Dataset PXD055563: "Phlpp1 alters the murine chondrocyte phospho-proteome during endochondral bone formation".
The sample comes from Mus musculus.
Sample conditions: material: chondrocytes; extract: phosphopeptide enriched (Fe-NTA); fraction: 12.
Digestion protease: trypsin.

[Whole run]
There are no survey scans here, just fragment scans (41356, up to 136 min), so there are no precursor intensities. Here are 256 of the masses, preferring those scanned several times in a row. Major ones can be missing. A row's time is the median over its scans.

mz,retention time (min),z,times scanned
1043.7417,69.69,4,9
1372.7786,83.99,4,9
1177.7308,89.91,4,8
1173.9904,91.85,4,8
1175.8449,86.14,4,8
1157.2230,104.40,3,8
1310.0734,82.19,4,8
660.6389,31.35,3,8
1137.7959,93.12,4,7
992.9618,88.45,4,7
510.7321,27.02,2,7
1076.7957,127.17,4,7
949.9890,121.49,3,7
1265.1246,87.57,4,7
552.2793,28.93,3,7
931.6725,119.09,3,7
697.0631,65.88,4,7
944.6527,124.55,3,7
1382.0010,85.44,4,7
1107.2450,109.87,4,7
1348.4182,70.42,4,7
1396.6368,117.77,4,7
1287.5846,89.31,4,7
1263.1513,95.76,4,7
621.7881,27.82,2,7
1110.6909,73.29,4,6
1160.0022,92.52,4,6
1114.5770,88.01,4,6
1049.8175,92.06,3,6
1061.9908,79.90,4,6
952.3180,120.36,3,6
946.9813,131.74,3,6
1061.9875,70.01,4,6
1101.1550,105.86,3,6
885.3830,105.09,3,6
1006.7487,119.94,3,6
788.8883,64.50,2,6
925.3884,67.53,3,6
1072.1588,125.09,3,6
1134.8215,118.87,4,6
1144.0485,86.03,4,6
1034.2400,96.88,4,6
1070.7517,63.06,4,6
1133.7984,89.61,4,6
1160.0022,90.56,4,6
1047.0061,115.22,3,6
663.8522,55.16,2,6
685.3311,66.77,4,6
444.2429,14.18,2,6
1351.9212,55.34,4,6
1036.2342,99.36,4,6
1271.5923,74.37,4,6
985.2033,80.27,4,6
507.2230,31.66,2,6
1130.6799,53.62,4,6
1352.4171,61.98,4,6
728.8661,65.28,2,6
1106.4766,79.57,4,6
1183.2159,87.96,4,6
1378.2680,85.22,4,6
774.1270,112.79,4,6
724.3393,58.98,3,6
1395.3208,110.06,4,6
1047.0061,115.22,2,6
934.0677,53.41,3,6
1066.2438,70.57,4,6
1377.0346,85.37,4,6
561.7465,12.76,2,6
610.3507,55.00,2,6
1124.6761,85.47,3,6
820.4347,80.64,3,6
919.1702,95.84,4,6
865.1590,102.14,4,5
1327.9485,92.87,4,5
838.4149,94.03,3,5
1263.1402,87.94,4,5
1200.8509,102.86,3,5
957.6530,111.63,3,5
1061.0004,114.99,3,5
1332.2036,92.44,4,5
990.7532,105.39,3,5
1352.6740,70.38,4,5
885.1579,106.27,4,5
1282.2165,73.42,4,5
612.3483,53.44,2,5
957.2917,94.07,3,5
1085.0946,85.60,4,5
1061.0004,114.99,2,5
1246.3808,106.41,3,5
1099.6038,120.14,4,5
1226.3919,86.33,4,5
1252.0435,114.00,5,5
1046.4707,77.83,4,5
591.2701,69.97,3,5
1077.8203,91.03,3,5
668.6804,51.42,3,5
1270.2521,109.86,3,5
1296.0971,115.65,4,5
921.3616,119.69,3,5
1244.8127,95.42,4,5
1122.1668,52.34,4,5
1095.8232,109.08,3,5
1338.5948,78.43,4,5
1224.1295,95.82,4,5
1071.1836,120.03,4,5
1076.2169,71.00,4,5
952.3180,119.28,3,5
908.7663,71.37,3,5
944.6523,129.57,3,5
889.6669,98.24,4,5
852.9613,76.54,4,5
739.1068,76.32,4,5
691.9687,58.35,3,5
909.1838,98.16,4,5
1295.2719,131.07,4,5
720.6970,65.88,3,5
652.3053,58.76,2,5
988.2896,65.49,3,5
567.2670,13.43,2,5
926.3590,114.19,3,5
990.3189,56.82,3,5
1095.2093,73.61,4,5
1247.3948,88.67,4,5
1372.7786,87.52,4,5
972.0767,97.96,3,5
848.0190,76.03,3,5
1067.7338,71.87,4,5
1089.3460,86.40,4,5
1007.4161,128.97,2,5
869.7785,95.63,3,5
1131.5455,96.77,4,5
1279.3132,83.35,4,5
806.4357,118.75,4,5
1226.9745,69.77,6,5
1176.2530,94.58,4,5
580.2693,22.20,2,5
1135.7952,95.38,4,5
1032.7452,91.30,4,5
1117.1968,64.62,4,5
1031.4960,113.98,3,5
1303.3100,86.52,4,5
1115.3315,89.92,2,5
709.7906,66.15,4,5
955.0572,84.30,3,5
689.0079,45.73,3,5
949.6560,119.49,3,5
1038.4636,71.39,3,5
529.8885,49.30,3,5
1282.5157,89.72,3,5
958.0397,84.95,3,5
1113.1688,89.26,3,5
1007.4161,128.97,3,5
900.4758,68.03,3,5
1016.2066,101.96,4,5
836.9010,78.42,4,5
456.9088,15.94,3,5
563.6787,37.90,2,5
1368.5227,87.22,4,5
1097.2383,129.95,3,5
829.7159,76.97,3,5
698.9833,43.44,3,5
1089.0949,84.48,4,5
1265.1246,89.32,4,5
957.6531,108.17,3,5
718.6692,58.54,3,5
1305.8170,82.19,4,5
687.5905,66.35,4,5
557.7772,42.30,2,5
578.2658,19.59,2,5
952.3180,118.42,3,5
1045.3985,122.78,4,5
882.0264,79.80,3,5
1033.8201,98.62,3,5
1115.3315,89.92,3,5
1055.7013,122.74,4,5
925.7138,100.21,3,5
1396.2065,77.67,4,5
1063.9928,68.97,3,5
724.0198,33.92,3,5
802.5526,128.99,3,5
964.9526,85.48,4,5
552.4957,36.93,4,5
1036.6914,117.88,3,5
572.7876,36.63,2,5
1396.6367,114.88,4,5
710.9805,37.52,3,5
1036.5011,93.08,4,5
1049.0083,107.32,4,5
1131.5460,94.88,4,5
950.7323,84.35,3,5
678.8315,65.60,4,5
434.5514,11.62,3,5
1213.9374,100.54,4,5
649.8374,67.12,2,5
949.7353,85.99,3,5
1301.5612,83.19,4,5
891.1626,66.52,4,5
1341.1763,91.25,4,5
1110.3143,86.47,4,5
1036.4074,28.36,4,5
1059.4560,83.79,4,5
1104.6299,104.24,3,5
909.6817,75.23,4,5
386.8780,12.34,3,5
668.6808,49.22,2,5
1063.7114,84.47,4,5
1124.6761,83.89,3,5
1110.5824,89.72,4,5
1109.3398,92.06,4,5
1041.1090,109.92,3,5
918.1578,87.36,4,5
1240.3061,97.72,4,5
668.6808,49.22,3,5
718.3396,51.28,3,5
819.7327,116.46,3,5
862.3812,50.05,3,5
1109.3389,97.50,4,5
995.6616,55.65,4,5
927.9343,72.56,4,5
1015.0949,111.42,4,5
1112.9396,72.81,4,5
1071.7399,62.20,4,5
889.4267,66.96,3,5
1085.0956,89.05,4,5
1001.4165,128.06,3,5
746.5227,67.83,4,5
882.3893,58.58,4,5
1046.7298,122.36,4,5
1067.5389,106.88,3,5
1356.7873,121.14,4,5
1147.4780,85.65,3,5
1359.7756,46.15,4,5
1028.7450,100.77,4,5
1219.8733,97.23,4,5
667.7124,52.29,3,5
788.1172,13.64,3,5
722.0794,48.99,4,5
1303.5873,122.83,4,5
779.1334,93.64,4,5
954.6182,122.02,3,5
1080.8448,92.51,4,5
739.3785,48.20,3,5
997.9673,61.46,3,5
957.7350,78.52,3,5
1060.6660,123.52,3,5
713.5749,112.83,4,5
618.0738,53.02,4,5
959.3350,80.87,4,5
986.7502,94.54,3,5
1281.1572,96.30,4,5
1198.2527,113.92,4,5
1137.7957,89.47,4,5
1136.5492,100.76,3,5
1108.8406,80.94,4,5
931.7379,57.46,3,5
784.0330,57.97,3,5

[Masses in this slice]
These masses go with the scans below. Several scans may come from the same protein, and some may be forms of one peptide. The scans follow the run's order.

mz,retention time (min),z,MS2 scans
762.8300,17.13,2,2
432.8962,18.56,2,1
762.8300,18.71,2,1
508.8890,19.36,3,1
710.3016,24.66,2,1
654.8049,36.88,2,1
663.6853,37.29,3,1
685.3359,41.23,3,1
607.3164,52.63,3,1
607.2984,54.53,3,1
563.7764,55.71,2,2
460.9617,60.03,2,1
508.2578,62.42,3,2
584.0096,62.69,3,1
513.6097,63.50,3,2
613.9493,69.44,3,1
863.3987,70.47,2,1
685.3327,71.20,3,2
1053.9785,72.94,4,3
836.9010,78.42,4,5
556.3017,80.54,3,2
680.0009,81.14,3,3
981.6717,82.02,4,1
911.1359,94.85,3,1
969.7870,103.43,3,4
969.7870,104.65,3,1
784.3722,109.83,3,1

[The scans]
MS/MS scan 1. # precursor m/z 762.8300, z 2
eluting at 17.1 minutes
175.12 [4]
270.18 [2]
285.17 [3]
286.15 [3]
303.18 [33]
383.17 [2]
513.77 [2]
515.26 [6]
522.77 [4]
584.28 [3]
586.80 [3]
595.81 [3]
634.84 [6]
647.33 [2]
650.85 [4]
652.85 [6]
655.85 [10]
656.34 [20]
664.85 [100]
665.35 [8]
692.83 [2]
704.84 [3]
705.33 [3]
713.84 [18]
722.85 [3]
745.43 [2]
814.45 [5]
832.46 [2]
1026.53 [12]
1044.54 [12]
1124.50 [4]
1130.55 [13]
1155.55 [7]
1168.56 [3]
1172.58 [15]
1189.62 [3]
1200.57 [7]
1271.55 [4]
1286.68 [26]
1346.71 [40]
ID: [+304.2071]-S[+79.9663]QSRS[+79.9663]PDQR
Confidence in the match: likely, 80%
Alternative assignments: [+304.2071]-SQS[+79.9663]RS[+79.9663]PDQR - unlikely, 20%
Protein: Tight junction protein 1 (Tjp1, P39447)
Ion assignments, assuming the first: y1 (175.12) | y2 (303.18) | y4 (515.26) | y2-H2O (285.17) | y2-NH3 (286.15) | y5-H3PO4 (584.28) | b4-H3PO4 (745.43) | b7-H3PO4 (1124.50) | p-H3PO4^2+ (713.84)

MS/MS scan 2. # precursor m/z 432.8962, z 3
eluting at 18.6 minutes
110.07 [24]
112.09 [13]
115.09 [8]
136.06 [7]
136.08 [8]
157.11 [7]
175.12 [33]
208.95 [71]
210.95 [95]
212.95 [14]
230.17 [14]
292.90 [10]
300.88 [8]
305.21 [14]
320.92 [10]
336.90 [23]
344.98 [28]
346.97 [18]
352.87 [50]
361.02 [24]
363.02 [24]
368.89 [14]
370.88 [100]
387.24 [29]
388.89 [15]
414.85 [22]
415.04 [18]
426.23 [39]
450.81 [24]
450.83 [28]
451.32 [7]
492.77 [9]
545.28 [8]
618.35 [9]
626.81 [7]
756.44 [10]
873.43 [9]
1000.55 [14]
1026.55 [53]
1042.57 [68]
ID: no peptide assigned

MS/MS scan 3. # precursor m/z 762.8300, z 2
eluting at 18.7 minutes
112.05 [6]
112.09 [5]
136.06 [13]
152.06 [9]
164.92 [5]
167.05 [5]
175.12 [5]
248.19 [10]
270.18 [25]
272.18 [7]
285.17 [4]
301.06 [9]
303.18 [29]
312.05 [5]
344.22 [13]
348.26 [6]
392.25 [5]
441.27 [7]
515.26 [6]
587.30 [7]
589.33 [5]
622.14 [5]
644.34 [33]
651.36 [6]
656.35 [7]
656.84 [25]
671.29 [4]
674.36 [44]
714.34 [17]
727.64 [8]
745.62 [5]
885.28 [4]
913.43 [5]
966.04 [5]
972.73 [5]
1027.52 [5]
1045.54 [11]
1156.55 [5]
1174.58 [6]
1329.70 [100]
ID: [+304.2071]-SQS[+79.9663]RS[+79.9663]PDQR
Confidence in the match: probable, 85%
Alternative assignments: [+304.2071]-S[+79.9663]QSRS[+79.9663]PDQR - unlikely, 5%
Protein: Tight junction protein 1 (Tjp1, P39447)
Ion assignments, assuming the first: y1 (175.12) | y2 (303.18) | y4 (515.26) | b1 (392.25) | y2-H2O (285.17) | b3-H3PO4 (589.33) | immonium R-NH3 (112.09)

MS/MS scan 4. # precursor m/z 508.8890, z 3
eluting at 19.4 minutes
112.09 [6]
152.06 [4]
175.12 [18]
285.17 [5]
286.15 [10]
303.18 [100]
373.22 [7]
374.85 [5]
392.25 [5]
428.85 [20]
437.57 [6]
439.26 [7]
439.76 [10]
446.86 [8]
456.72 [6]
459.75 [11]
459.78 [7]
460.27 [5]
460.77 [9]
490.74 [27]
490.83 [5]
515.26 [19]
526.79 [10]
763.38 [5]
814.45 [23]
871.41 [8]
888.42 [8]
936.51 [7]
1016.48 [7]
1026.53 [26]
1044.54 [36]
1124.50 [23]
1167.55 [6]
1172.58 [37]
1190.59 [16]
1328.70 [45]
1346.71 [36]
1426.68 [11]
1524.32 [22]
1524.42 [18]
The same neutral mass as scan 3, in a different charge state. Recurring here: scan 3's b1, y1, y2 and y4.
ID: [+304.2071]-SQS[+79.9663]RS[+79.9663]PDQR
Confidence in the match: probable, 95%
Alternative assignments: [+304.2071]-S[+79.9663]QSRS[+79.9663]PDQR - unlikely, 5%
Protein: Tight junction protein 1 (Tjp1, P39447)
Ion assignments, assuming the first: y1 (175.12) | y2 (303.18) | y4 (515.26) | b1 (392.25) | y2-H2O (285.17) | y2-NH3 (286.15) | b4-H3PO4^2+ (373.22) | b5-H3PO4^2+ (456.72) | b7-H3PO4 (1124.50) | immonium R-NH3 (112.09)

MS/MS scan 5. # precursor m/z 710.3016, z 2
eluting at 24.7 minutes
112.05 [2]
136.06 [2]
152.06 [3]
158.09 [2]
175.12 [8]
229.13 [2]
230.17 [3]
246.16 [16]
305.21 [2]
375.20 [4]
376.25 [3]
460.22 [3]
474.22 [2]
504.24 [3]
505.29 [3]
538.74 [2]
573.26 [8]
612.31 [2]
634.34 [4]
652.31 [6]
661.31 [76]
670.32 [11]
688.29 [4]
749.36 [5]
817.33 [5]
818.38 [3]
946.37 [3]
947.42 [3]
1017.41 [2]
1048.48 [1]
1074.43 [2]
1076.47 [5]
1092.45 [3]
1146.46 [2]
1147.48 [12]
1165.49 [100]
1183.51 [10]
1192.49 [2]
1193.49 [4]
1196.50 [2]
ID: [+304.2071]-AEEDS[+79.9663]EEAR
Confidence in the match: confident, 99%
Protein: Hsp90 co-chaperone Cdc37 (Cdc37, Q61081)
Ion assignments: y1 (175.12) | y2 (246.16) | y3 (375.20) | y4 (504.24) | b1 (376.25) | b2 (505.29) | b3 (634.34) | b4 (749.36) | y1-NH3 (158.09) | y2-NH3 (229.13) | y5-H3PO4 (573.26) | y6-H3PO4 (688.29) | y7-H3PO4 (817.33) | y8-H3PO4 (946.37) | b5-H3PO4 (818.38) | b6-H3PO4 (947.42) | b7-H3PO4 (1076.47) | p-H3PO4^2+ (661.31) | cleaved tag (305.21)

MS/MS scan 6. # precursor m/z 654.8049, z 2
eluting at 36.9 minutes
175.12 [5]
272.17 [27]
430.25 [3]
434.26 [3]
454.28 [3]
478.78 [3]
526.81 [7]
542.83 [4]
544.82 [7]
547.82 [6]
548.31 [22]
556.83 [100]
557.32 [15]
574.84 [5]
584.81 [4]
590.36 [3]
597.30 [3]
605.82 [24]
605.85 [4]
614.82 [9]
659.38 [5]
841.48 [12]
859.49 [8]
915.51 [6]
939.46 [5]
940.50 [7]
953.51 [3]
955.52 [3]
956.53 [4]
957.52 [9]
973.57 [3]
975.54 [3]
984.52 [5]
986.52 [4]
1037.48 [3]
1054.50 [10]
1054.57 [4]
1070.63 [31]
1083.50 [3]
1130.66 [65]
ID: [+304.2071]-ERS[+79.9663]LS[+79.9663]PR
Confidence in the match: confident, 99%
Protein: Tight junction protein 1 (Tjp1, P39447)
Ion assignments: y1 (175.12) | y2 (272.17) | b1 (434.26) | b2 (590.36) | y4-H3PO4 (454.28) | b3-H3PO4 (659.38) | b5-H3PO4 (939.46) | p-H3PO4^2+ (605.82)

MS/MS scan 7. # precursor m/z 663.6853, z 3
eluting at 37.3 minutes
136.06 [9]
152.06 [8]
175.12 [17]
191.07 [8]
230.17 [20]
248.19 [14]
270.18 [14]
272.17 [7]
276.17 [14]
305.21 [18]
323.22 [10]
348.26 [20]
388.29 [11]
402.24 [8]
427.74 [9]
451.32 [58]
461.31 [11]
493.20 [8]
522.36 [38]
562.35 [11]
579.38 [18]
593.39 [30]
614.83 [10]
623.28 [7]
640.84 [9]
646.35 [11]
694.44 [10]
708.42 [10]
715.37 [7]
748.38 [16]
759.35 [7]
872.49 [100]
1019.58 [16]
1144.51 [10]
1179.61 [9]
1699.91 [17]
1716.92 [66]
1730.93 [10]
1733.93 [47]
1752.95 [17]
ID: [+304.2071]-RPSASS[+79.9663]PNNTAAK[+304.2071]
Confidence in the match: confident, 98%
Protein: Lysine-specific demethylase PHF2 (Phf2, Q9WTU0)
Ion assignments: y1 (451.32) | y2 (522.36) | y3 (593.39) | y4 (694.44) | y7 (1019.58) | b1 (461.31) | b5^2+ (402.24) | b6-H3PO4 (872.49) | cleaved tag (305.21)

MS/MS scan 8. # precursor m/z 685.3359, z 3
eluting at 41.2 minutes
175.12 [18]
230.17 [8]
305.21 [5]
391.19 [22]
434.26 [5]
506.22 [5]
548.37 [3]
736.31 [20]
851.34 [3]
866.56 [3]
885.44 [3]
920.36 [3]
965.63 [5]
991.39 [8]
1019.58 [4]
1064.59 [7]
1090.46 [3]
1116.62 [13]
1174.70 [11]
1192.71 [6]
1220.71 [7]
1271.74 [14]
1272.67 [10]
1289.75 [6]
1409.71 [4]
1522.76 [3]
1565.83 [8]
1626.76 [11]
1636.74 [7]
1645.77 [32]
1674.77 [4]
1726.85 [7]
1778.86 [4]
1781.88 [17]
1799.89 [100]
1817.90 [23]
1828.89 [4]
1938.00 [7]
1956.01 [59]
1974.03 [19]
ID: [+304.2071]-EK[+304.2071]VAS[+79.9663]DTEDTDR
Confidence in the match: confident, 99%
Protein: Arginine-glutamic acid dipeptide repeats protein (Rere, Q80TZ9)
Ion assignments: y1 (175.12) | y3 (391.19) | y4 (506.22) | y6 (736.31) | y7 (851.34) | b1 (434.26) | b2 (866.56) | b3 (965.63) | y8-H3PO4 (920.36) | y9-H3PO4 (991.39) | y10-H3PO4 (1090.46) | y11-H3PO4 (1522.76) | b6-H3PO4 (1220.71) | b9-H3PO4 (1565.83) | cleaved tag (305.21)

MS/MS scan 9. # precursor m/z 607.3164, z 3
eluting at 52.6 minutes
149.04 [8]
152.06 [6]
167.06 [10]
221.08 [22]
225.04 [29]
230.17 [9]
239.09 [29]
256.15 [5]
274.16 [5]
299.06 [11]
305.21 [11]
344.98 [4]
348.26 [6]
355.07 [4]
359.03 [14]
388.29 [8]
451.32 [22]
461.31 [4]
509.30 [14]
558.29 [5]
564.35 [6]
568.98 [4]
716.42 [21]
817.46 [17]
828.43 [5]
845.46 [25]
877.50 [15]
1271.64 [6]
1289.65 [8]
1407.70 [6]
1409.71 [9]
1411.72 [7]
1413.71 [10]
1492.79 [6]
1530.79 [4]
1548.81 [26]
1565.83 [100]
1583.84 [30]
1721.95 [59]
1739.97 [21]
ID: [+304.2071]-RWS[+79.9663]EPSNQK[+304.2071]
Confidence in the match: probable, 95%
Protein: Phosphatidate phosphatase LPIN3 (Lpin3, Q99PI4)
Ion assignments: y1 (451.32) | y5 (877.50) | b1 (461.31) | b3-H3PO4 (716.42) | b4-H3PO4 (845.46) | b8-H3PO4 (1271.64) | cleaved tag (305.21)

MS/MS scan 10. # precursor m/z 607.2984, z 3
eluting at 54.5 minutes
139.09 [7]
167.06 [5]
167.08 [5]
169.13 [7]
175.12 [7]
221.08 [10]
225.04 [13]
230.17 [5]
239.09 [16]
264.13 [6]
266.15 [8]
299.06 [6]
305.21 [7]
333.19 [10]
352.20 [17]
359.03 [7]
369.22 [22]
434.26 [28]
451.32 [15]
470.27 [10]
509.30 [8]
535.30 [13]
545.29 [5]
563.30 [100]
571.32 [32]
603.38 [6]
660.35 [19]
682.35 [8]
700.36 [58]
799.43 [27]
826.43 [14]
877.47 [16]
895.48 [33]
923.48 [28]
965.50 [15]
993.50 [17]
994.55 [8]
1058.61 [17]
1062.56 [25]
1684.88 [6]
ID: [+304.2071]-EEPPS[+79.9663]PVETTPPR
Confidence in the match: confident, 99%
Protein: Lysine-specific demethylase PHF2 (Phf2, Q9WTU0)
Ion assignments: y1 (175.12) | y3 (369.22) | y4 (470.27) | y5 (571.32) | y6 (700.36) | y7 (799.43) | b1 (434.26) | b2 (563.30) | b3 (660.35) | y3-NH3 (352.20) | y6-H2O (682.35) | y9-H3PO4 (965.50) | y10-H3PO4 (1062.56) | b2-H2O (545.29) | b5-H3PO4 (826.43) | b6-H3PO4 (923.48) | a2 (535.30) | cleaved tag (305.21)

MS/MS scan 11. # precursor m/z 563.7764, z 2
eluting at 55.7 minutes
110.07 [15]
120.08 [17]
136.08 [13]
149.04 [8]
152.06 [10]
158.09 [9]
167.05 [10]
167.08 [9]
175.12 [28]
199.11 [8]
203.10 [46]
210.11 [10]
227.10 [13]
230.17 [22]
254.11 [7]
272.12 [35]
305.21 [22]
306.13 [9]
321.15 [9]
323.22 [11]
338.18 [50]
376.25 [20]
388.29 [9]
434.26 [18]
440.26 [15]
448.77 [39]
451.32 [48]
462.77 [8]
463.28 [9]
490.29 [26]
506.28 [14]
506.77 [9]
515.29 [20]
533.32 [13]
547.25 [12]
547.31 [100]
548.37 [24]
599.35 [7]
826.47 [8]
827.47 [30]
ID: [+304.2071]-ANGPLS[+79.9663]PS
Confidence in the match: confident, 98%
Protein: Ribosomal protein S6 kinase alpha-4 (Rps6ka4, Q9Z2B9)
Ion assignments: y2 (203.10) | b1 (376.25) | b2 (490.29) | b3 (547.31) | y3-H3PO4 (272.12) | b6-H3PO4 (826.47) | cleaved tag (305.21)

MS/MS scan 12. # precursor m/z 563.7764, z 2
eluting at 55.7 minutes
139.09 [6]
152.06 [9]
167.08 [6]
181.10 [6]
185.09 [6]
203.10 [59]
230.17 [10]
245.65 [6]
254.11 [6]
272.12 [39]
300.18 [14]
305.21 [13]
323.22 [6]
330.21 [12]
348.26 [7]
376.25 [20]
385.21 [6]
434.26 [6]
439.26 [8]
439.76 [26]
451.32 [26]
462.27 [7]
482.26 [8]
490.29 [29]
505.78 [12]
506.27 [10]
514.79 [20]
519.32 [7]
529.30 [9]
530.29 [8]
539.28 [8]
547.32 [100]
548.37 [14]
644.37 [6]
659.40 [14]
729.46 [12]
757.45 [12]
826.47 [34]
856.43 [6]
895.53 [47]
Same precursor as scan 11 and at about the same time. The peaks in common include scan 11's b1, b2, b3 and y2.
ID: [+304.2071]-ANGPLS[+79.9663]PS
Confidence in the match: confident, 99%
Protein: Ribosomal protein S6 kinase alpha-4 (Rps6ka4, Q9Z2B9)
Ion assignments: y2 (203.10) | b1 (376.25) | b2 (490.29) | b3 (547.32) | b4 (644.37) | b5 (757.45) | y2-H2O (185.09) | y3-H3PO4 (272.12) | y4-H3PO4 (385.21) | y5-H3PO4 (482.26) | y6-H3PO4 (539.28) | b3-H2O (529.30) | b3-NH3 (530.29) | b6-H3PO4 (826.47) | a1 (348.26) | a3 (519.32) | a5 (729.46) | p-H3PO4^2+ (514.79) | cleaved tag (305.21)

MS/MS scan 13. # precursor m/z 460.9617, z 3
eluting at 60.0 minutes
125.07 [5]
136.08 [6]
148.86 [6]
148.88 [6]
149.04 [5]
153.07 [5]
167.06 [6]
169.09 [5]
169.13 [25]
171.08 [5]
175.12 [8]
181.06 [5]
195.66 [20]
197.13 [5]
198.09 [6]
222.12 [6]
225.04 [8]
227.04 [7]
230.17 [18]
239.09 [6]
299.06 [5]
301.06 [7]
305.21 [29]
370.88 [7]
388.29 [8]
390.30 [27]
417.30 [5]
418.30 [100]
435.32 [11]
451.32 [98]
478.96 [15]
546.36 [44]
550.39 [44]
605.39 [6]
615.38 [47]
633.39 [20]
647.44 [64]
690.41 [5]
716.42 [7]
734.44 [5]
ID: [+304.2071]-IQSTPVK[+304.2071]
Confidence in the match: confident, 99%
Protein: Ras-related protein Rab-1A (Rab1a, P62821)
Ion assignments: y1 (451.32) | y2 (550.39) | y3 (647.44) | b1 (418.30) | b2 (546.36) | b3 (633.39) | b4 (734.44) | b3-H2O (615.38) | b4-H2O (716.42) | a1 (390.30) | a3 (605.39) | int. PV-CO (169.13) | int. PV (197.13) | cleaved tag (305.21)

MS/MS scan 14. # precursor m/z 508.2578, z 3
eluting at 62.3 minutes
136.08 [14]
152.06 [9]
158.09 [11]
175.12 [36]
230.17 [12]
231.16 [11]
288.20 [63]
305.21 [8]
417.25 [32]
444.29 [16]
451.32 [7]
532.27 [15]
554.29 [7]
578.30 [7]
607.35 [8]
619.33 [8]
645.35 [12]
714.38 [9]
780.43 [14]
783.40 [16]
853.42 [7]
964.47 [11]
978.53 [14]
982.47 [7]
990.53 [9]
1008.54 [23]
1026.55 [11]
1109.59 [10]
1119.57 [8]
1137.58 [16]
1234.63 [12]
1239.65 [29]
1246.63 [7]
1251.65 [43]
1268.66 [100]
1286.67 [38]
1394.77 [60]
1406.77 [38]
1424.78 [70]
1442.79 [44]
ID: [+304.2071]-RYSS[+79.9663]LDELR
Confidence in the match: probable, 90%
Alternative assignments: [+304.2071]-RYS[+79.9663]SLDELR - unlikely, 10%
Protein: Gag protein (gag, Q7TQ39)
Ion assignments, assuming the first: y1 (175.12) | y2 (288.20) | y3 (417.25) | y4 (532.27) | y5 (645.35) | b1^2+ (231.16) | y1-NH3 (158.09) | y6-H3PO4 (714.38) | y8-H3PO4 (964.47) | b2-NH3 (607.35) | b4-H3PO4 (780.43) | b6-H3PO4 (1008.54) | b7-H3PO4 (1137.58) | immonium Y (136.08) | cleaved tag (305.21)

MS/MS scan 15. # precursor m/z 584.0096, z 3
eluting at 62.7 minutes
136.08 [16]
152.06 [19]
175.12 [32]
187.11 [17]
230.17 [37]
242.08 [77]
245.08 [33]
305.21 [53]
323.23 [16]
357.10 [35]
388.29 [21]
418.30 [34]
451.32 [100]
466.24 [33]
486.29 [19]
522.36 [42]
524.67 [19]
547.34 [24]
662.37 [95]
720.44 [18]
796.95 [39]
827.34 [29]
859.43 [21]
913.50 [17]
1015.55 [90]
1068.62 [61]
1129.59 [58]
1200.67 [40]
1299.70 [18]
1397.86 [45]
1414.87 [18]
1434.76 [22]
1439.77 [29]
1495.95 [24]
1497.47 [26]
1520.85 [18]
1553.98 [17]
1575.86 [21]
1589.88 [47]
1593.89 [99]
ID: [+304.2071]-RYIYDNVAK[+304.2071]
Confidence in the match: confident, 99%
Protein: Reticulocalbin-1 (Rcn1, Q05186)
Ion assignments: y1 (451.32) | y2 (522.36) | b5 (1015.55) | b6 (1129.59) | b8 (1299.70) | b3-NH3 (720.44) | immonium Y (136.08) | cleaved tag (305.21)

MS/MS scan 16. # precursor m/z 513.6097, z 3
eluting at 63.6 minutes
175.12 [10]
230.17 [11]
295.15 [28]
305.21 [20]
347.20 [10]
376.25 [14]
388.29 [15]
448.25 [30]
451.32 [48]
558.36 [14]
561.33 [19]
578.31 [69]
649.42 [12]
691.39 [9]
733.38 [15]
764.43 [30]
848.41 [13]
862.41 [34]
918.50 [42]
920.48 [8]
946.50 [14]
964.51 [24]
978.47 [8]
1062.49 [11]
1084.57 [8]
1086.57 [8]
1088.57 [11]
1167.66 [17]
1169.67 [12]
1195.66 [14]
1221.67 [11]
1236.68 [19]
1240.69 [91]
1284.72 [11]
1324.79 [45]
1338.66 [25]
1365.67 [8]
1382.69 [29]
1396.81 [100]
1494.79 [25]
ID: [+304.2071]-ASDLDGDLTATR
Confidence in the match: probable, 90%
Protein: Reticulocalbin-1 (Rcn1, Q05186)
Ion assignments: y1 (175.12) | y3 (347.20) | y4 (448.25) | y5 (561.33) | y7 (733.38) | y8 (848.41) | b1 (376.25) | b3 (578.31) | b4 (691.39) | b7 (978.47) | cleaved tag (305.21)

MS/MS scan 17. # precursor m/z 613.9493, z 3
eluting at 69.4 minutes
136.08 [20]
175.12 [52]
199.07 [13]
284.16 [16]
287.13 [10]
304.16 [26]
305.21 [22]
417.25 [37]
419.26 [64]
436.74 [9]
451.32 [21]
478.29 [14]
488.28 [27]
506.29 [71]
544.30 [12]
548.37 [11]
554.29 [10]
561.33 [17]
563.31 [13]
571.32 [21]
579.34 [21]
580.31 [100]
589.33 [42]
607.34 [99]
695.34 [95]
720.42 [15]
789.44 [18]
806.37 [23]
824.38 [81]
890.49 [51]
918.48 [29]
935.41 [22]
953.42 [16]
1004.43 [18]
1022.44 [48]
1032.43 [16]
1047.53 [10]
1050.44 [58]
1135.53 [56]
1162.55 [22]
ID: [+304.2071]-NSTLS[+79.9663]EEDYIER
Confidence in the match: confident, 99%
Protein: BCL2/adenovirus E1B 19 kDa protein-interacting protein 3 (Bnip3, O55003)
Ion assignments: y1 (175.12) | y2 (304.16) | y3 (417.25) | y4 (580.31) | y5 (695.34) | y6 (824.38) | y7 (953.42) | b1 (419.26) | b2 (506.29) | b3 (607.34) | b4 (720.42) | y2-NH3 (287.13) | y6-H2O (806.37) | y7-H2O (935.41) | y8-H3PO4 (1022.44) | y9-H3PO4 (1135.53) | b2-H2O (488.28) | b3-H2O (589.33) | b5-H3PO4 (789.44) | b6-H3PO4 (918.48) | b7-H3PO4 (1047.53) | b8-H3PO4 (1162.55) | a2 (478.29) | a3 (579.34) | immonium Y (136.08) | cleaved tag (305.21)

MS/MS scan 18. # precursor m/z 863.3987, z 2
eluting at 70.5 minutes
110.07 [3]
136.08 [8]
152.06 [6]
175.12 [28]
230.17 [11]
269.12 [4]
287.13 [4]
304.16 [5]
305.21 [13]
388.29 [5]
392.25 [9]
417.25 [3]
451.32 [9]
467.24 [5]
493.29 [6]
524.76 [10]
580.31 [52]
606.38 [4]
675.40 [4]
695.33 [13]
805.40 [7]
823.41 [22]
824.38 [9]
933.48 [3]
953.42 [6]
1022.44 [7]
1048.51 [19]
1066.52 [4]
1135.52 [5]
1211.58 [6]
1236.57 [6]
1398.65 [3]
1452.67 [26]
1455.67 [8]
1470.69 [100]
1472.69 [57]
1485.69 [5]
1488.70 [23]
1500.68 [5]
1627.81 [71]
Against scan 17, the neutral mass is about 114.04 Da lighter. The peaks in common include that scan's y1, y2, y3, y4, y5, y6 and y7. Shifted by that mass: scan 17's b2 to 392.25 (b1 here), b3 to 493.29 (b2 here), b4 to 606.38 (b3 here).
ID: [+304.2071]-STLS[+79.9663]EEDYIER
Confidence in the match: confident, 99%
Protein: BCL2/adenovirus E1B 19 kDa protein-interacting protein 3 (Bnip3, O55003)
Ion assignments: y1 (175.12) | y2 (304.16) | y3 (417.25) | y4 (580.31) | y5 (695.33) | y6 (824.38) | y7 (953.42) | b1 (392.25) | b2 (493.29) | b3 (606.38) | y2-NH3 (287.13) | y8-H3PO4 (1022.44) | y9-H3PO4 (1135.52) | y10-H3PO4 (1236.57) | b4-H3PO4 (675.40) | b6-H3PO4 (933.48) | b7-H3PO4 (1048.51) | b8-H3PO4 (1211.58) | immonium Y (136.08) | cleaved tag (305.21)

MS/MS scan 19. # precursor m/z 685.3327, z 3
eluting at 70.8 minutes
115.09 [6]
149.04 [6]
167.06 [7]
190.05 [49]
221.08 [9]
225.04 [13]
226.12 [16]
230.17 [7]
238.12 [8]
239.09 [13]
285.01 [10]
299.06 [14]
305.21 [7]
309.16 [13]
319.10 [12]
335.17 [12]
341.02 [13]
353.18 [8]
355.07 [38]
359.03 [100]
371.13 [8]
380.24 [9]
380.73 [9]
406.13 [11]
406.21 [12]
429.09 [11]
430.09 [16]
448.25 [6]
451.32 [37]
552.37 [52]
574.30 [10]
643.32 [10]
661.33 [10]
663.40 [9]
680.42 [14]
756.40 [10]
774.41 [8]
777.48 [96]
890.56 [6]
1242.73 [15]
ID: [+42.0106]-M[+15.9949]ESPAAS[+79.9663]PPASLPQTK[+304.2071]
Confidence in the match: probable, 85%
Alternative assignments: [+42.0106]-M[+15.9949]ES[+79.9663]PAASPPASLPQTK[+304.2071] - unlikely, 5%
Protein: Dual specificity mitogen-activated protein kinase kinase 3 (Map2k3, O09110)
Ion assignments, assuming the first: y1 (451.32) | y2 (552.37) | y3 (680.42) | y4 (777.48) | y5 (890.56) | y9 (1242.73) | b1 (190.05) | b2 (319.10) | b3 (406.13) | y3-NH3 (663.40) | y4-H2O^2+ (380.24) | y4-NH3^2+ (380.73) | int. PQ (226.12) | int. PPAS (353.18) | cleaved tag (305.21)

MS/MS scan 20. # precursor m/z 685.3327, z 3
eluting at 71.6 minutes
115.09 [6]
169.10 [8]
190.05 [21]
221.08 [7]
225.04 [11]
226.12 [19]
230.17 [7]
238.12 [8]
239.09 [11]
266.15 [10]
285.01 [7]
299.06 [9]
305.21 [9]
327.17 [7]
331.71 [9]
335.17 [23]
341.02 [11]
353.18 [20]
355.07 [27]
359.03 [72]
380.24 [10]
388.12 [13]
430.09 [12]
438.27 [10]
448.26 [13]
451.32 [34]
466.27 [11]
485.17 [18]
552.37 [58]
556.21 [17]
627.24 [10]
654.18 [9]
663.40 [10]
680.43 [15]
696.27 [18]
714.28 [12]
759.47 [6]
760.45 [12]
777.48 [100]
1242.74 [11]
Same precursor as scan 19. A modification may sit on another residue here, which would move the fragments between the two sites. The peaks in common include scan 19's b1, y1, y2, y3, y4 and y9.
ID: [+42.0106]-M[+15.9949]ES[+79.9663]PAASPPASLPQTK[+304.2071]
Confidence in the match: confident, 99%
Protein: Dual specificity mitogen-activated protein kinase kinase 3 (Map2k3, O09110)
Ion assignments: y1 (451.32) | y2 (552.37) | y3 (680.43) | y4 (777.48) | y9 (1242.74) | b1 (190.05) | b5 (654.18) | y3-NH3 (663.40) | y3-H2O^2+ (331.71) | y4-H2O (759.47) | y4-NH3 (760.45) | y4-H2O^2+ (380.24) | b3-H3PO4 (388.12) | b4-H3PO4 (485.17) | b5-H3PO4 (556.21) | b6-H3PO4 (627.24) | b7-H3PO4 (714.28) | int. PA (169.10) | int. PQ (226.12) | int. PPA (266.15) | int. PQT (327.17) | int. ASPP (353.18) | int. PPASL (466.27) | cleaved tag (305.21)

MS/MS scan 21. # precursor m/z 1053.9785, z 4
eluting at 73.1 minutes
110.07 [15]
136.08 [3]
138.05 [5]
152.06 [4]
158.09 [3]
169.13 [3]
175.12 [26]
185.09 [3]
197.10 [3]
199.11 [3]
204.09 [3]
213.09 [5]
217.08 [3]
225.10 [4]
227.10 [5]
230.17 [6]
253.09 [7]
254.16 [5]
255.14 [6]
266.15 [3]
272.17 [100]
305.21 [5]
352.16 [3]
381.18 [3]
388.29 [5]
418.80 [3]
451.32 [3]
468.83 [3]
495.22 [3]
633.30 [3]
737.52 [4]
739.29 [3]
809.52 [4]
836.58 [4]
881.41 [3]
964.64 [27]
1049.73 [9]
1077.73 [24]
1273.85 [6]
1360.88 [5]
ID: [+304.2071]-K[+304.2071]VQIPVSHPDPEPVS[+79.9663]DNEDDS[+79.9663]YDEEVHDPR
Confidence in the match: possible, 40%
Alternative assignments: [+304.2071]-K[+304.2071]VQIPVSHPDPEPVS[+79.9663]DNEDDSY[+79.9663]DEEVHDPR - unlikely, 20%; [+304.2071]-K[+304.2071]VQIPVSHPDPEPVSDNEDDS[+79.9663]Y[+79.9663]DEEVHDPR - unlikely, 20%
Protein: Tight junction protein 1 (Tjp1, P39447)
Ion assignments, assuming the first: y1 (175.12) | y2 (272.17) | y7 (881.41) | b1 (737.52) | b2 (836.58) | b2^2+ (418.80) | b3 (964.64) | b4 (1077.73) | b6 (1273.85) | b7 (1360.88) | y1-NH3 (158.09) | y2-H2O (254.16) | y2-NH3 (255.14) | a4 (1049.73) | int. PD-CO (185.09) | int. SH-CO (197.10) | int. PE-CO (199.11) | int. PD (213.09) | int. SH (225.10) | int. PE (227.10) | int. HD (253.09) | int. VHD (352.16) | int. EEVH (495.22) | int. PVSHPD (633.30) | immonium H (110.07) | immonium Y (136.08) | cleaved tag (305.21)

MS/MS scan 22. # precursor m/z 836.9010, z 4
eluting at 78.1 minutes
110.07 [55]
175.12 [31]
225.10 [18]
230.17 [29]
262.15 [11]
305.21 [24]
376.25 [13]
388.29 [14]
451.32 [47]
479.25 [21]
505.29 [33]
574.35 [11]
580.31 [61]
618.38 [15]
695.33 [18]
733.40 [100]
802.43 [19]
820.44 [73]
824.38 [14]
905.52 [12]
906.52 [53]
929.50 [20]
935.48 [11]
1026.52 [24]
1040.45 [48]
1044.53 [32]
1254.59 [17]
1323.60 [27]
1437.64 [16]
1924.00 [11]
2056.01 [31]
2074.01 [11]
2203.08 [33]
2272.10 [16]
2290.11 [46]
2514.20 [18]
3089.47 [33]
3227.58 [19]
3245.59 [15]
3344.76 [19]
Compared with scan 17, the neutral mass is about 1504.75 Da heavier. The peaks in common include that scan's y1, y4, y5 and y6. Shifted by that mass: scan 17's b1 to 1924.00 (b12 here).
ID: [+304.2071]-AEIDSHSFGEK[+304.2071]NS[+79.9663]TLSEEDYIER
Confidence in the match: probable, 95%
Protein: BCL2/adenovirus E1B 19 kDa protein-interacting protein 3 (Bnip3, O55003)
Ion assignments: y1 (175.12) | y4 (580.31) | y5 (695.33) | y6 (824.38) | y8 (1040.45) | y10 (1254.59) | b1 (376.25) | b2 (505.29) | b3 (618.38) | b4 (733.40) | b5 (820.44) | b6^2+ (479.25) | b7 (1044.53) | b12 (1924.00) | y11-H3PO4 (1323.60) | y12-H3PO4 (1437.64) | y13-H3PO4^2+ (935.48) | y15-H3PO4 (2056.01) | y16-H3PO4 (2203.08) | y17-H3PO4 (2290.11) | y19-H3PO4 (2514.20) | b5-H2O (802.43) | b7-H2O (1026.52) | int. SH (225.10) | immonium H (110.07) | cleaved tag (305.21)

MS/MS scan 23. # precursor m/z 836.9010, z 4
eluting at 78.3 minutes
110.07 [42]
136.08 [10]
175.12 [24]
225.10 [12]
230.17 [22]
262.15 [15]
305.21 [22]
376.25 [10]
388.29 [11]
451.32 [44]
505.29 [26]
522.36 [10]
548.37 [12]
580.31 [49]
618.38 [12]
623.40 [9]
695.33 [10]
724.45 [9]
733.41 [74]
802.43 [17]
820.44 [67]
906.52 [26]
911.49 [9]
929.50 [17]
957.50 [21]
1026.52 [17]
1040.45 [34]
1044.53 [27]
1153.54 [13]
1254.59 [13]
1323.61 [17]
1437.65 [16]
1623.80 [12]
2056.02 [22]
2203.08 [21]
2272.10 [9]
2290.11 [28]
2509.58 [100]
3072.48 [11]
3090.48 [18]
The same precursor as scan 22 and at about the same time. Recurring here: that scan's b4, b5, b7, y1, y4, y5, y8 and y10.
ID: [+304.2071]-AEIDSHSFGEK[+304.2071]NS[+79.9663]TLSEEDYIER
Confidence in the match: probable, 95%
Alternative assignments: [+304.2071]-AEIDSHSFGEK[+304.2071]NST[+79.9663]LSEEDYIER - unlikely, 5%
Protein: BCL2/adenovirus E1B 19 kDa protein-interacting protein 3 (Bnip3, O55003)
Ion assignments, assuming the first: y1 (175.12) | y4 (580.31) | y5 (695.33) | y8 (1040.45) | y9 (1153.54) | y10 (1254.59) | b1 (376.25) | b2 (505.29) | b3 (618.38) | b4 (733.41) | b5 (820.44) | b6 (957.50) | b7 (1044.53) | y11-H3PO4 (1323.61) | y12-H3PO4 (1437.65) | y15-H3PO4 (2056.02) | y16-H3PO4 (2203.08) | y17-H3PO4 (2290.11) | b5-H2O (802.43) | b7-H2O (1026.52) | b22-H3PO4 (3072.48) | a6 (929.50) | int. SH (225.10) | immonium H (110.07) | immonium Y (136.08) | cleaved tag (305.21)

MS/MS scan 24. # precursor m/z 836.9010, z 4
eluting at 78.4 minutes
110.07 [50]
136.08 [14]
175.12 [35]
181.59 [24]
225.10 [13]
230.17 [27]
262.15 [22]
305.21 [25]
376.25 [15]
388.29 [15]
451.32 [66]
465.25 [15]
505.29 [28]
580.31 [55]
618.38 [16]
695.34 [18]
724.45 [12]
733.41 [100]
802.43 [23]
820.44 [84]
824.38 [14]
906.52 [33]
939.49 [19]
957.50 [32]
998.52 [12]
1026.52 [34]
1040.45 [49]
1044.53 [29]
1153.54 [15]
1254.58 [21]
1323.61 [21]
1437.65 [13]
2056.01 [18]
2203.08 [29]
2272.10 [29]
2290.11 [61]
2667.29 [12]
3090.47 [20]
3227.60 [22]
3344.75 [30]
Same precursor as scan 22 and at about the same time. Recurring here: that scan's b5, b7, y1, y4, y5, y6, y8 and y10.
ID: [+304.2071]-AEIDSHSFGEK[+304.2071]NS[+79.9663]TLSEEDYIER
Confidence in the match: probable, 95%
Protein: BCL2/adenovirus E1B 19 kDa protein-interacting protein 3 (Bnip3, O55003)
Ion assignments: y1 (175.12) | y4 (580.31) | y5 (695.34) | y6 (824.38) | y8 (1040.45) | y9 (1153.54) | y10 (1254.58) | b1 (376.25) | b2 (505.29) | b3 (618.38) | b4 (733.41) | b5 (820.44) | b6 (957.50) | b7 (1044.53) | y11-H3PO4 (1323.61) | y12-H3PO4 (1437.65) | y15-H3PO4 (2056.01) | y16-H3PO4 (2203.08) | y17-H3PO4 (2290.11) | b5-H2O (802.43) | b6-H2O (939.49) | b7-H2O (1026.52) | b19-H3PO4 (2667.29) | int. SH (225.10) | immonium H (110.07) | immonium Y (136.08) | cleaved tag (305.21)

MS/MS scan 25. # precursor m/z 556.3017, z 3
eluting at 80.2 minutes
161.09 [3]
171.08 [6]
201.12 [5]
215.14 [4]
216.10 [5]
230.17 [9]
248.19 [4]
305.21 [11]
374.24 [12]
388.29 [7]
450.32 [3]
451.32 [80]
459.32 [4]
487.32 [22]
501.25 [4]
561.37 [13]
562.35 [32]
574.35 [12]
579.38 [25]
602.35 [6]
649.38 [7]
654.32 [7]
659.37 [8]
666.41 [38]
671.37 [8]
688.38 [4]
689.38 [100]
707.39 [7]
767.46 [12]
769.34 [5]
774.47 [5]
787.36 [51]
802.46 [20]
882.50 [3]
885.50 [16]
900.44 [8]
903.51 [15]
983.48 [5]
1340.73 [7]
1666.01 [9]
ID: [+304.2071]-S[+79.9663]LSDLTSQK[+304.2071]
Confidence in the match: confident, 98%
Protein: Friend virus susceptibility protein 1 (Fv1, P70213)
Ion assignments: y1 (451.32) | y2 (579.38) | y3 (666.41) | y4 (767.46) | b4 (787.36) | b5 (900.44) | y2-H2O (561.37) | y2-NH3 (562.35) | y3-NH3 (649.38) | b2-H3PO4 (487.32) | b3-H3PO4 (574.35) | b3-H2O (654.32) | b4-H3PO4 (689.38) | b4-H2O (769.34) | b5-H3PO4 (802.46) | b6-H3PO4 (903.51) | b6-H2O (983.48) | int. LS (201.12) | int. LT (215.14) | int. SQ (216.10) | cleaved tag (305.21)

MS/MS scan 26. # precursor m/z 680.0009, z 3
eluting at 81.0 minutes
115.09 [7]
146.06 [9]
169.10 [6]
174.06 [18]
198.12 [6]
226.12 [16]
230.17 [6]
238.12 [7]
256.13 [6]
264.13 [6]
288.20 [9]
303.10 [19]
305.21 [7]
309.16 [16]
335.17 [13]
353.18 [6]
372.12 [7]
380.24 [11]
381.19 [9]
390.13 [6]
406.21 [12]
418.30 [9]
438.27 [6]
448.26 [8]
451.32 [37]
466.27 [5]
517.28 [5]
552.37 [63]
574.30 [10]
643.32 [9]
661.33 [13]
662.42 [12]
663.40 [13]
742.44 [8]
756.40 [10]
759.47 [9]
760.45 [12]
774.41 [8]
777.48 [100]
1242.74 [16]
Against scan 19, this peptide measures about 16.00 Da lighter. Shared peaks include scan 19's y1, y2, y4 and y9. Shifted by that mass: scan 19's b1 to 174.06, b2 to 303.10, b3 to 390.13.
ID: [+42.0106]-MESPAAS[+79.9663]PPASLPQTK[+304.2071]
Confidence in the match: likely, 75%
Alternative assignments: [+42.0106]-MESPAASPPAS[+79.9663]LPQTK[+304.2071] - unlikely, 10%; [+42.0106]-MES[+79.9663]PAASPPASLPQTK[+304.2071] - unlikely, 5%
Protein: Dual specificity mitogen-activated protein kinase kinase 3 (Map2k3, O09110)
Ion assignments, assuming the first: y1 (451.32) | y2 (552.37) | y4 (777.48) | y9 (1242.74) | b1 (174.06) | b2 (303.10) | b3 (390.13) | y3-H2O (662.42) | y3-NH3 (663.40) | y4-H2O (759.47) | y4-NH3 (760.45) | y4-H2O^2+ (380.24) | b3-H2O (372.12) | a1 (146.06) | int. PA (169.10) | int. PQ-CO (198.12) | int. PQ (226.12) | int. SPA-H2O (238.12) | int. SPA (256.13) | int. PPAS (353.18) | int. PPASL (466.27) | cleaved tag (305.21)

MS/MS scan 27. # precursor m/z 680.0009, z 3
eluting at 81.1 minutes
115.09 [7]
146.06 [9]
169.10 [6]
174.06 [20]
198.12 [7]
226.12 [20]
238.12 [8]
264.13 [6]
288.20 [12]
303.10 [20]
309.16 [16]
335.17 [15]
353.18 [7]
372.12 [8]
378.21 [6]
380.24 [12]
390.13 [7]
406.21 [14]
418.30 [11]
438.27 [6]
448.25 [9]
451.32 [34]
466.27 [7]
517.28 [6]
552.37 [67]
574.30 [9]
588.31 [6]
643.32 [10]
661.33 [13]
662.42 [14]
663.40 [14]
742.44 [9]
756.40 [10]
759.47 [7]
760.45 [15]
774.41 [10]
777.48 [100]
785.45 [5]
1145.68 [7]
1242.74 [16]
Relative to scan 19, this peptide measures about 16.00 Da lighter. Shared peaks include that scan's y1, y2, y4 and y9. Moved by the same mass: that scan's b1 to 174.06, b2 to 303.10, b3 to 390.13.
ID: [+42.0106]-MESPAAS[+79.9663]PPASLPQTK[+304.2071]
Confidence in the match: probable, 85%
Alternative assignments: [+42.0106]-MES[+79.9663]PAASPPASLPQTK[+304.2071] - unlikely, 10%
Protein: Dual specificity mitogen-activated protein kinase kinase 3 (Map2k3, O09110)
Ion assignments, assuming the first: y1 (451.32) | y2 (552.37) | y4 (777.48) | y8 (1145.68) | y9 (1242.74) | b1 (174.06) | b2 (303.10) | b3 (390.13) | y3-H2O (662.42) | y3-NH3 (663.40) | y4-H2O (759.47) | y4-NH3 (760.45) | y4-H2O^2+ (380.24) | b3-H2O (372.12) | a1 (146.06) | int. PA (169.10) | int. PQ-CO (198.12) | int. PQ (226.12) | int. PPAS (353.18) | int. PPASL (466.27)

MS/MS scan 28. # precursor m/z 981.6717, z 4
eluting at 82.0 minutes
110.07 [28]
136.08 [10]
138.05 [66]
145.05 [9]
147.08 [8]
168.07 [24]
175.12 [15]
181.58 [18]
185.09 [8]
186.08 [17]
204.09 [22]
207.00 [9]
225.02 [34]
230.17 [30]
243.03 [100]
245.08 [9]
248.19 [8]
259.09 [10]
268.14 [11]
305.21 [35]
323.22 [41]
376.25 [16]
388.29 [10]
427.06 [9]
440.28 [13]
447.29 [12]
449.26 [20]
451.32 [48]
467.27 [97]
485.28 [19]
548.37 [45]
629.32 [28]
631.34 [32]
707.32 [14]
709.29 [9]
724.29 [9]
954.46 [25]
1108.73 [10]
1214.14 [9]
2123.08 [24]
ID: unidentified

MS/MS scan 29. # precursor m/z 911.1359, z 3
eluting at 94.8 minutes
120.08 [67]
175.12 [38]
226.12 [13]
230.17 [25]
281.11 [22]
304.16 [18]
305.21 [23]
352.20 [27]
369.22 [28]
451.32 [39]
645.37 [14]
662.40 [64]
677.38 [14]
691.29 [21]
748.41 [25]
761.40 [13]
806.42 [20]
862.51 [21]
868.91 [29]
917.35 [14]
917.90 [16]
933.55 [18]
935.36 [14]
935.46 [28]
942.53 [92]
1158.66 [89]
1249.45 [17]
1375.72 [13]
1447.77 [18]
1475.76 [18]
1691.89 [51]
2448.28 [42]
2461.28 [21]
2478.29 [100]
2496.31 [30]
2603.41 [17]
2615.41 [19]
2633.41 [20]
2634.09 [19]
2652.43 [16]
ID: [+304.2071]-VERPSS[+79.9663]PFSMAPQASLPPVPPR
Confidence in the match: probable, 85%
Alternative assignments: [+304.2071]-VERPS[+79.9663]SPFSMAPQASLPPVPPR - unlikely, 5%
Protein: E3 ubiquitin-protein ligase CBL (Cbl, P22682)
Ion assignments, assuming the first: y1 (175.12) | y3 (369.22) | y6 (662.40) | y8 (862.51) | y9 (933.55) | y11 (1158.66) | y14 (1447.77) | y16 (1691.89) | y3-NH3 (352.20) | y6-NH3 (645.37) | b6-H3PO4 (942.53) | b11-H3PO4 (1475.76) | int. PQ (226.12) | immonium F (120.08) | cleaved tag (305.21)

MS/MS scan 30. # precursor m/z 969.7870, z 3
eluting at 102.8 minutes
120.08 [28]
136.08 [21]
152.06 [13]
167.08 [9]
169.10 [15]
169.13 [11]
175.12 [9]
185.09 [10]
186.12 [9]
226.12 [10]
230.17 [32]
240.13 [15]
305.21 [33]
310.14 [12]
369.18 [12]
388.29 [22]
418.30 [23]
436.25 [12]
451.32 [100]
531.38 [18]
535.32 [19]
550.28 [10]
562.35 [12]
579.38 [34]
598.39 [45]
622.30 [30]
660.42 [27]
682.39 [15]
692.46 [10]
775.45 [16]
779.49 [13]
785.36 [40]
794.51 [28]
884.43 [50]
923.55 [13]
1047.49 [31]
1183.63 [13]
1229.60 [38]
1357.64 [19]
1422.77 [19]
ID: [+304.2071]-DSDYVYPS[+79.9663]LESDEDNPVFK[+304.2071]
Confidence in the match: possible, 55%
Alternative assignments: [+304.2071]-DSDYVYPSLES[+79.9663]DEDNPVFK[+304.2071] - unlikely, 35%
Protein: Lysine-specific demethylase PHF2 (Phf2, Q9WTU0)
Ion assignments, assuming the first: y1 (451.32) | y2 (598.39) | y4 (794.51) | b3 (622.30) | b4 (785.36) | b5 (884.43) | b6 (1047.49) | immonium F (120.08) | immonium Y (136.08) | cleaved tag (305.21)

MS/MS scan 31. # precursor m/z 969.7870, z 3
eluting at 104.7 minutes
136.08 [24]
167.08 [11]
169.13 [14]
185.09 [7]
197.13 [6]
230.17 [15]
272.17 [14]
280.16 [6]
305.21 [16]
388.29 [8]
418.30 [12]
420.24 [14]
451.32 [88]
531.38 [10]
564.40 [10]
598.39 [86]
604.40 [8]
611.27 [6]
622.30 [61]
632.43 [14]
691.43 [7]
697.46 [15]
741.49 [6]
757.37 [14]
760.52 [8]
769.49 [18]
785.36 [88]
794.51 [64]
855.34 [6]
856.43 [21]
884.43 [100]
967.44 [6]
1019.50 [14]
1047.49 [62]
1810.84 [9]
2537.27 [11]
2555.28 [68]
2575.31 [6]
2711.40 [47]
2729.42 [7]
ID: [+304.2071]-DSDYVYPS[+79.9663]LESDEDNPVFK[+304.2071]
Confidence in the match: possible, 55%
Alternative assignments: [+304.2071]-DSDYVYPSLES[+79.9663]DEDNPVFK[+304.2071] - possible, 40%
Protein: Lysine-specific demethylase PHF2 (Phf2, Q9WTU0)
Ion assignments, assuming the first: y1 (451.32) | y2 (598.39) | y3 (697.46) | y4 (794.51) | b1 (420.24) | b3 (622.30) | b4 (785.36) | b5 (884.43) | b6 (1047.49) | a4 (757.37) | a5 (856.43) | a6 (1019.50) | int. PV-CO (169.13) | int. PV (197.13) | immonium Y (136.08) | cleaved tag (305.21)

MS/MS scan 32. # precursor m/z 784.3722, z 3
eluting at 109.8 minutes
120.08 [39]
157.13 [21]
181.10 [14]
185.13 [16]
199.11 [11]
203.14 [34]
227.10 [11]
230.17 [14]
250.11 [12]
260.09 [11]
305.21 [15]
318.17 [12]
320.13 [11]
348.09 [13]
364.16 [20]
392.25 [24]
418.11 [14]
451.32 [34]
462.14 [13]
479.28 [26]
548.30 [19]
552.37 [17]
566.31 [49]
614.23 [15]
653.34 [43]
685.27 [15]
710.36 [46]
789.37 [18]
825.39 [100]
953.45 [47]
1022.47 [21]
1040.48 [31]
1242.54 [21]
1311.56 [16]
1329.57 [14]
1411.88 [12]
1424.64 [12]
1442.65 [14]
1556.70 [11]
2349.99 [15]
ID: [+304.2071]-SSSSGDQSSDSLNS[+79.9663]PTLLAL at M+1
Confidence in the match: probable, 85%
Alternative assignments: [+304.2071]-SSSSGDQSSDSLNSPT[+79.9663]LLAL at M+1 - unlikely, 10%
Protein: Fos-related antigen 2 (Fosl2, P47930)
Ion assignments, assuming the first: y2 (203.14) | b1 (392.25) | b2 (479.28) | b3 (566.31) | b4 (653.34) | b5 (710.36) | b6 (825.39) | b7 (953.45) | b8 (1040.48) | b10 (1242.54) | b11 (1329.57) | b12 (1442.65) | b13 (1556.70) | y2-H2O (185.13) | b3-H2O (548.30) | b8-H2O (1022.47) | b11-H2O (1311.56) | b12-H2O (1424.64) | int. PT-H2O (181.10) | int. PT (199.11) | int. SGD (260.09) | cleaved tag (305.21)

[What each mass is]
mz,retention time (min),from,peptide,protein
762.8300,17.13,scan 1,[+304.2071]-S[+79.9663]QSRS[+79.9663]PDQR (site uncertain),Tjp1
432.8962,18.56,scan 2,unknown,-
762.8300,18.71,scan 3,[+304.2071]-SQS[+79.9663]RS[+79.9663]PDQR (site uncertain),Tjp1
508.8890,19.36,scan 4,[+304.2071]-SQS[+79.9663]RS[+79.9663]PDQR (site uncertain),Tjp1
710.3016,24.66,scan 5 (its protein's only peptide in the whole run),[+304.2071]-AEEDS[+79.9663]EEAR,Cdc37 (rests on one peptide)
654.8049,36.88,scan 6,[+304.2071]-ERS[+79.9663]LS[+79.9663]PR,Tjp1
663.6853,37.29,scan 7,[+304.2071]-RPSASS[+79.9663]PNNTAAK[+304.2071],Phf2
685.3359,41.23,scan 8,[+304.2071]-EK[+304.2071]VAS[+79.9663]DTEDTDR,Rere
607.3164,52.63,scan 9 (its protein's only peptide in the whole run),[+304.2071]-RWS[+79.9663]EPSNQK[+304.2071],Lpin3 (rests on one peptide)
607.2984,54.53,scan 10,[+304.2071]-EEPPS[+79.9663]PVETTPPR,Phf2
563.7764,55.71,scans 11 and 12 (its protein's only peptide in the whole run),[+304.2071]-ANGPLS[+79.9663]PS,Rps6ka4 (rests on one peptide)
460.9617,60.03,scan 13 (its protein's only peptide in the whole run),[+304.2071]-IQSTPVK[+304.2071],Rab1a (rests on one peptide)
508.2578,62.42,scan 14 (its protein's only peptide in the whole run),[+304.2071]-RYSS[+79.9663]LDELR (site uncertain),gag (rests on one peptide)
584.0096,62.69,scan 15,[+304.2071]-RYIYDNVAK[+304.2071],Rcn1
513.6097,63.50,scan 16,[+304.2071]-ASDLDGDLTATR,Rcn1
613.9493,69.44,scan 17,[+304.2071]-NSTLS[+79.9663]EEDYIER,Bnip3
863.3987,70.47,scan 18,[+304.2071]-STLS[+79.9663]EEDYIER,Bnip3
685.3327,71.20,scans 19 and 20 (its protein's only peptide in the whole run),[+42.0106]-M[+15.9949]ES[+79.9663]PAASPPASLPQTK[+304.2071],Map2k3 (rests on one peptide)
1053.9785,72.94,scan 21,[+304.2071]-K[+304.2071]VQIPVSHPDPEPVS[+79.9663]DNEDDS[+79.9663]YDEEVHDPR (site uncertain),Tjp1
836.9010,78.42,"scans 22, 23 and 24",[+304.2071]-AEIDSHSFGEK[+304.2071]NS[+79.9663]TLSEEDYIER,Bnip3
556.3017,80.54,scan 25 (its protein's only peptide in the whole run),[+304.2071]-S[+79.9663]LSDLTSQK[+304.2071],Fv1 (rests on one peptide)
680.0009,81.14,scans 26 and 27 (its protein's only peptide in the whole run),[+42.0106]-MESPAAS[+79.9663]PPASLPQTK[+304.2071] (site uncertain),Map2k3 (rests on one peptide)
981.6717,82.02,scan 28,unknown,-
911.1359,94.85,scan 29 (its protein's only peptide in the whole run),[+304.2071]-VERPSS[+79.9663]PFSMAPQASLPPVPPR (site uncertain),Cbl (rests on one peptide)
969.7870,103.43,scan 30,[+304.2071]-DSDYVYPS[+79.9663]LESDEDNPVFK[+304.2071] (site uncertain),Phf2
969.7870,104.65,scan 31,[+304.2071]-DSDYVYPS[+79.9663]LESDEDNPVFK[+304.2071] (site uncertain),Phf2
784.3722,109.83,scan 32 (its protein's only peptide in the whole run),[+304.2071]-SSSSGDQSSDSLNS[+79.9663]PTLLAL at M+1 (site uncertain),Fosl2 (rests on one peptide)

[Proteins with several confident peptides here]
- Scans 1, 3, 4, 6 and 21: 3 peptides of Tight junction protein 1 (Tjp1, P39447). These scans cover residues 111-140, 164-170 and 311-319 of its 1745 residues.
- Scans 7, 10, 30 and 31: 3 peptides of Lysine-specific demethylase PHF2 (Phf2, Q9WTU0). These scans cover residues 470-482, 866-884 and 1055-1067 of its 1096 residues.
- Scans 15 and 16: 2 peptides of Reticulocalbin-1 (Rcn1, Q05186). These scans cover residues 108-116 and 171-182 of its 325 residues.
- Scans 17, 18, 22, 23 and 24: 3 peptides of BCL2/adenovirus E1B 19 kDa protein-interacting protein 3 (Bnip3, O55003). These scans cover residues 73-95 of its 187 residues.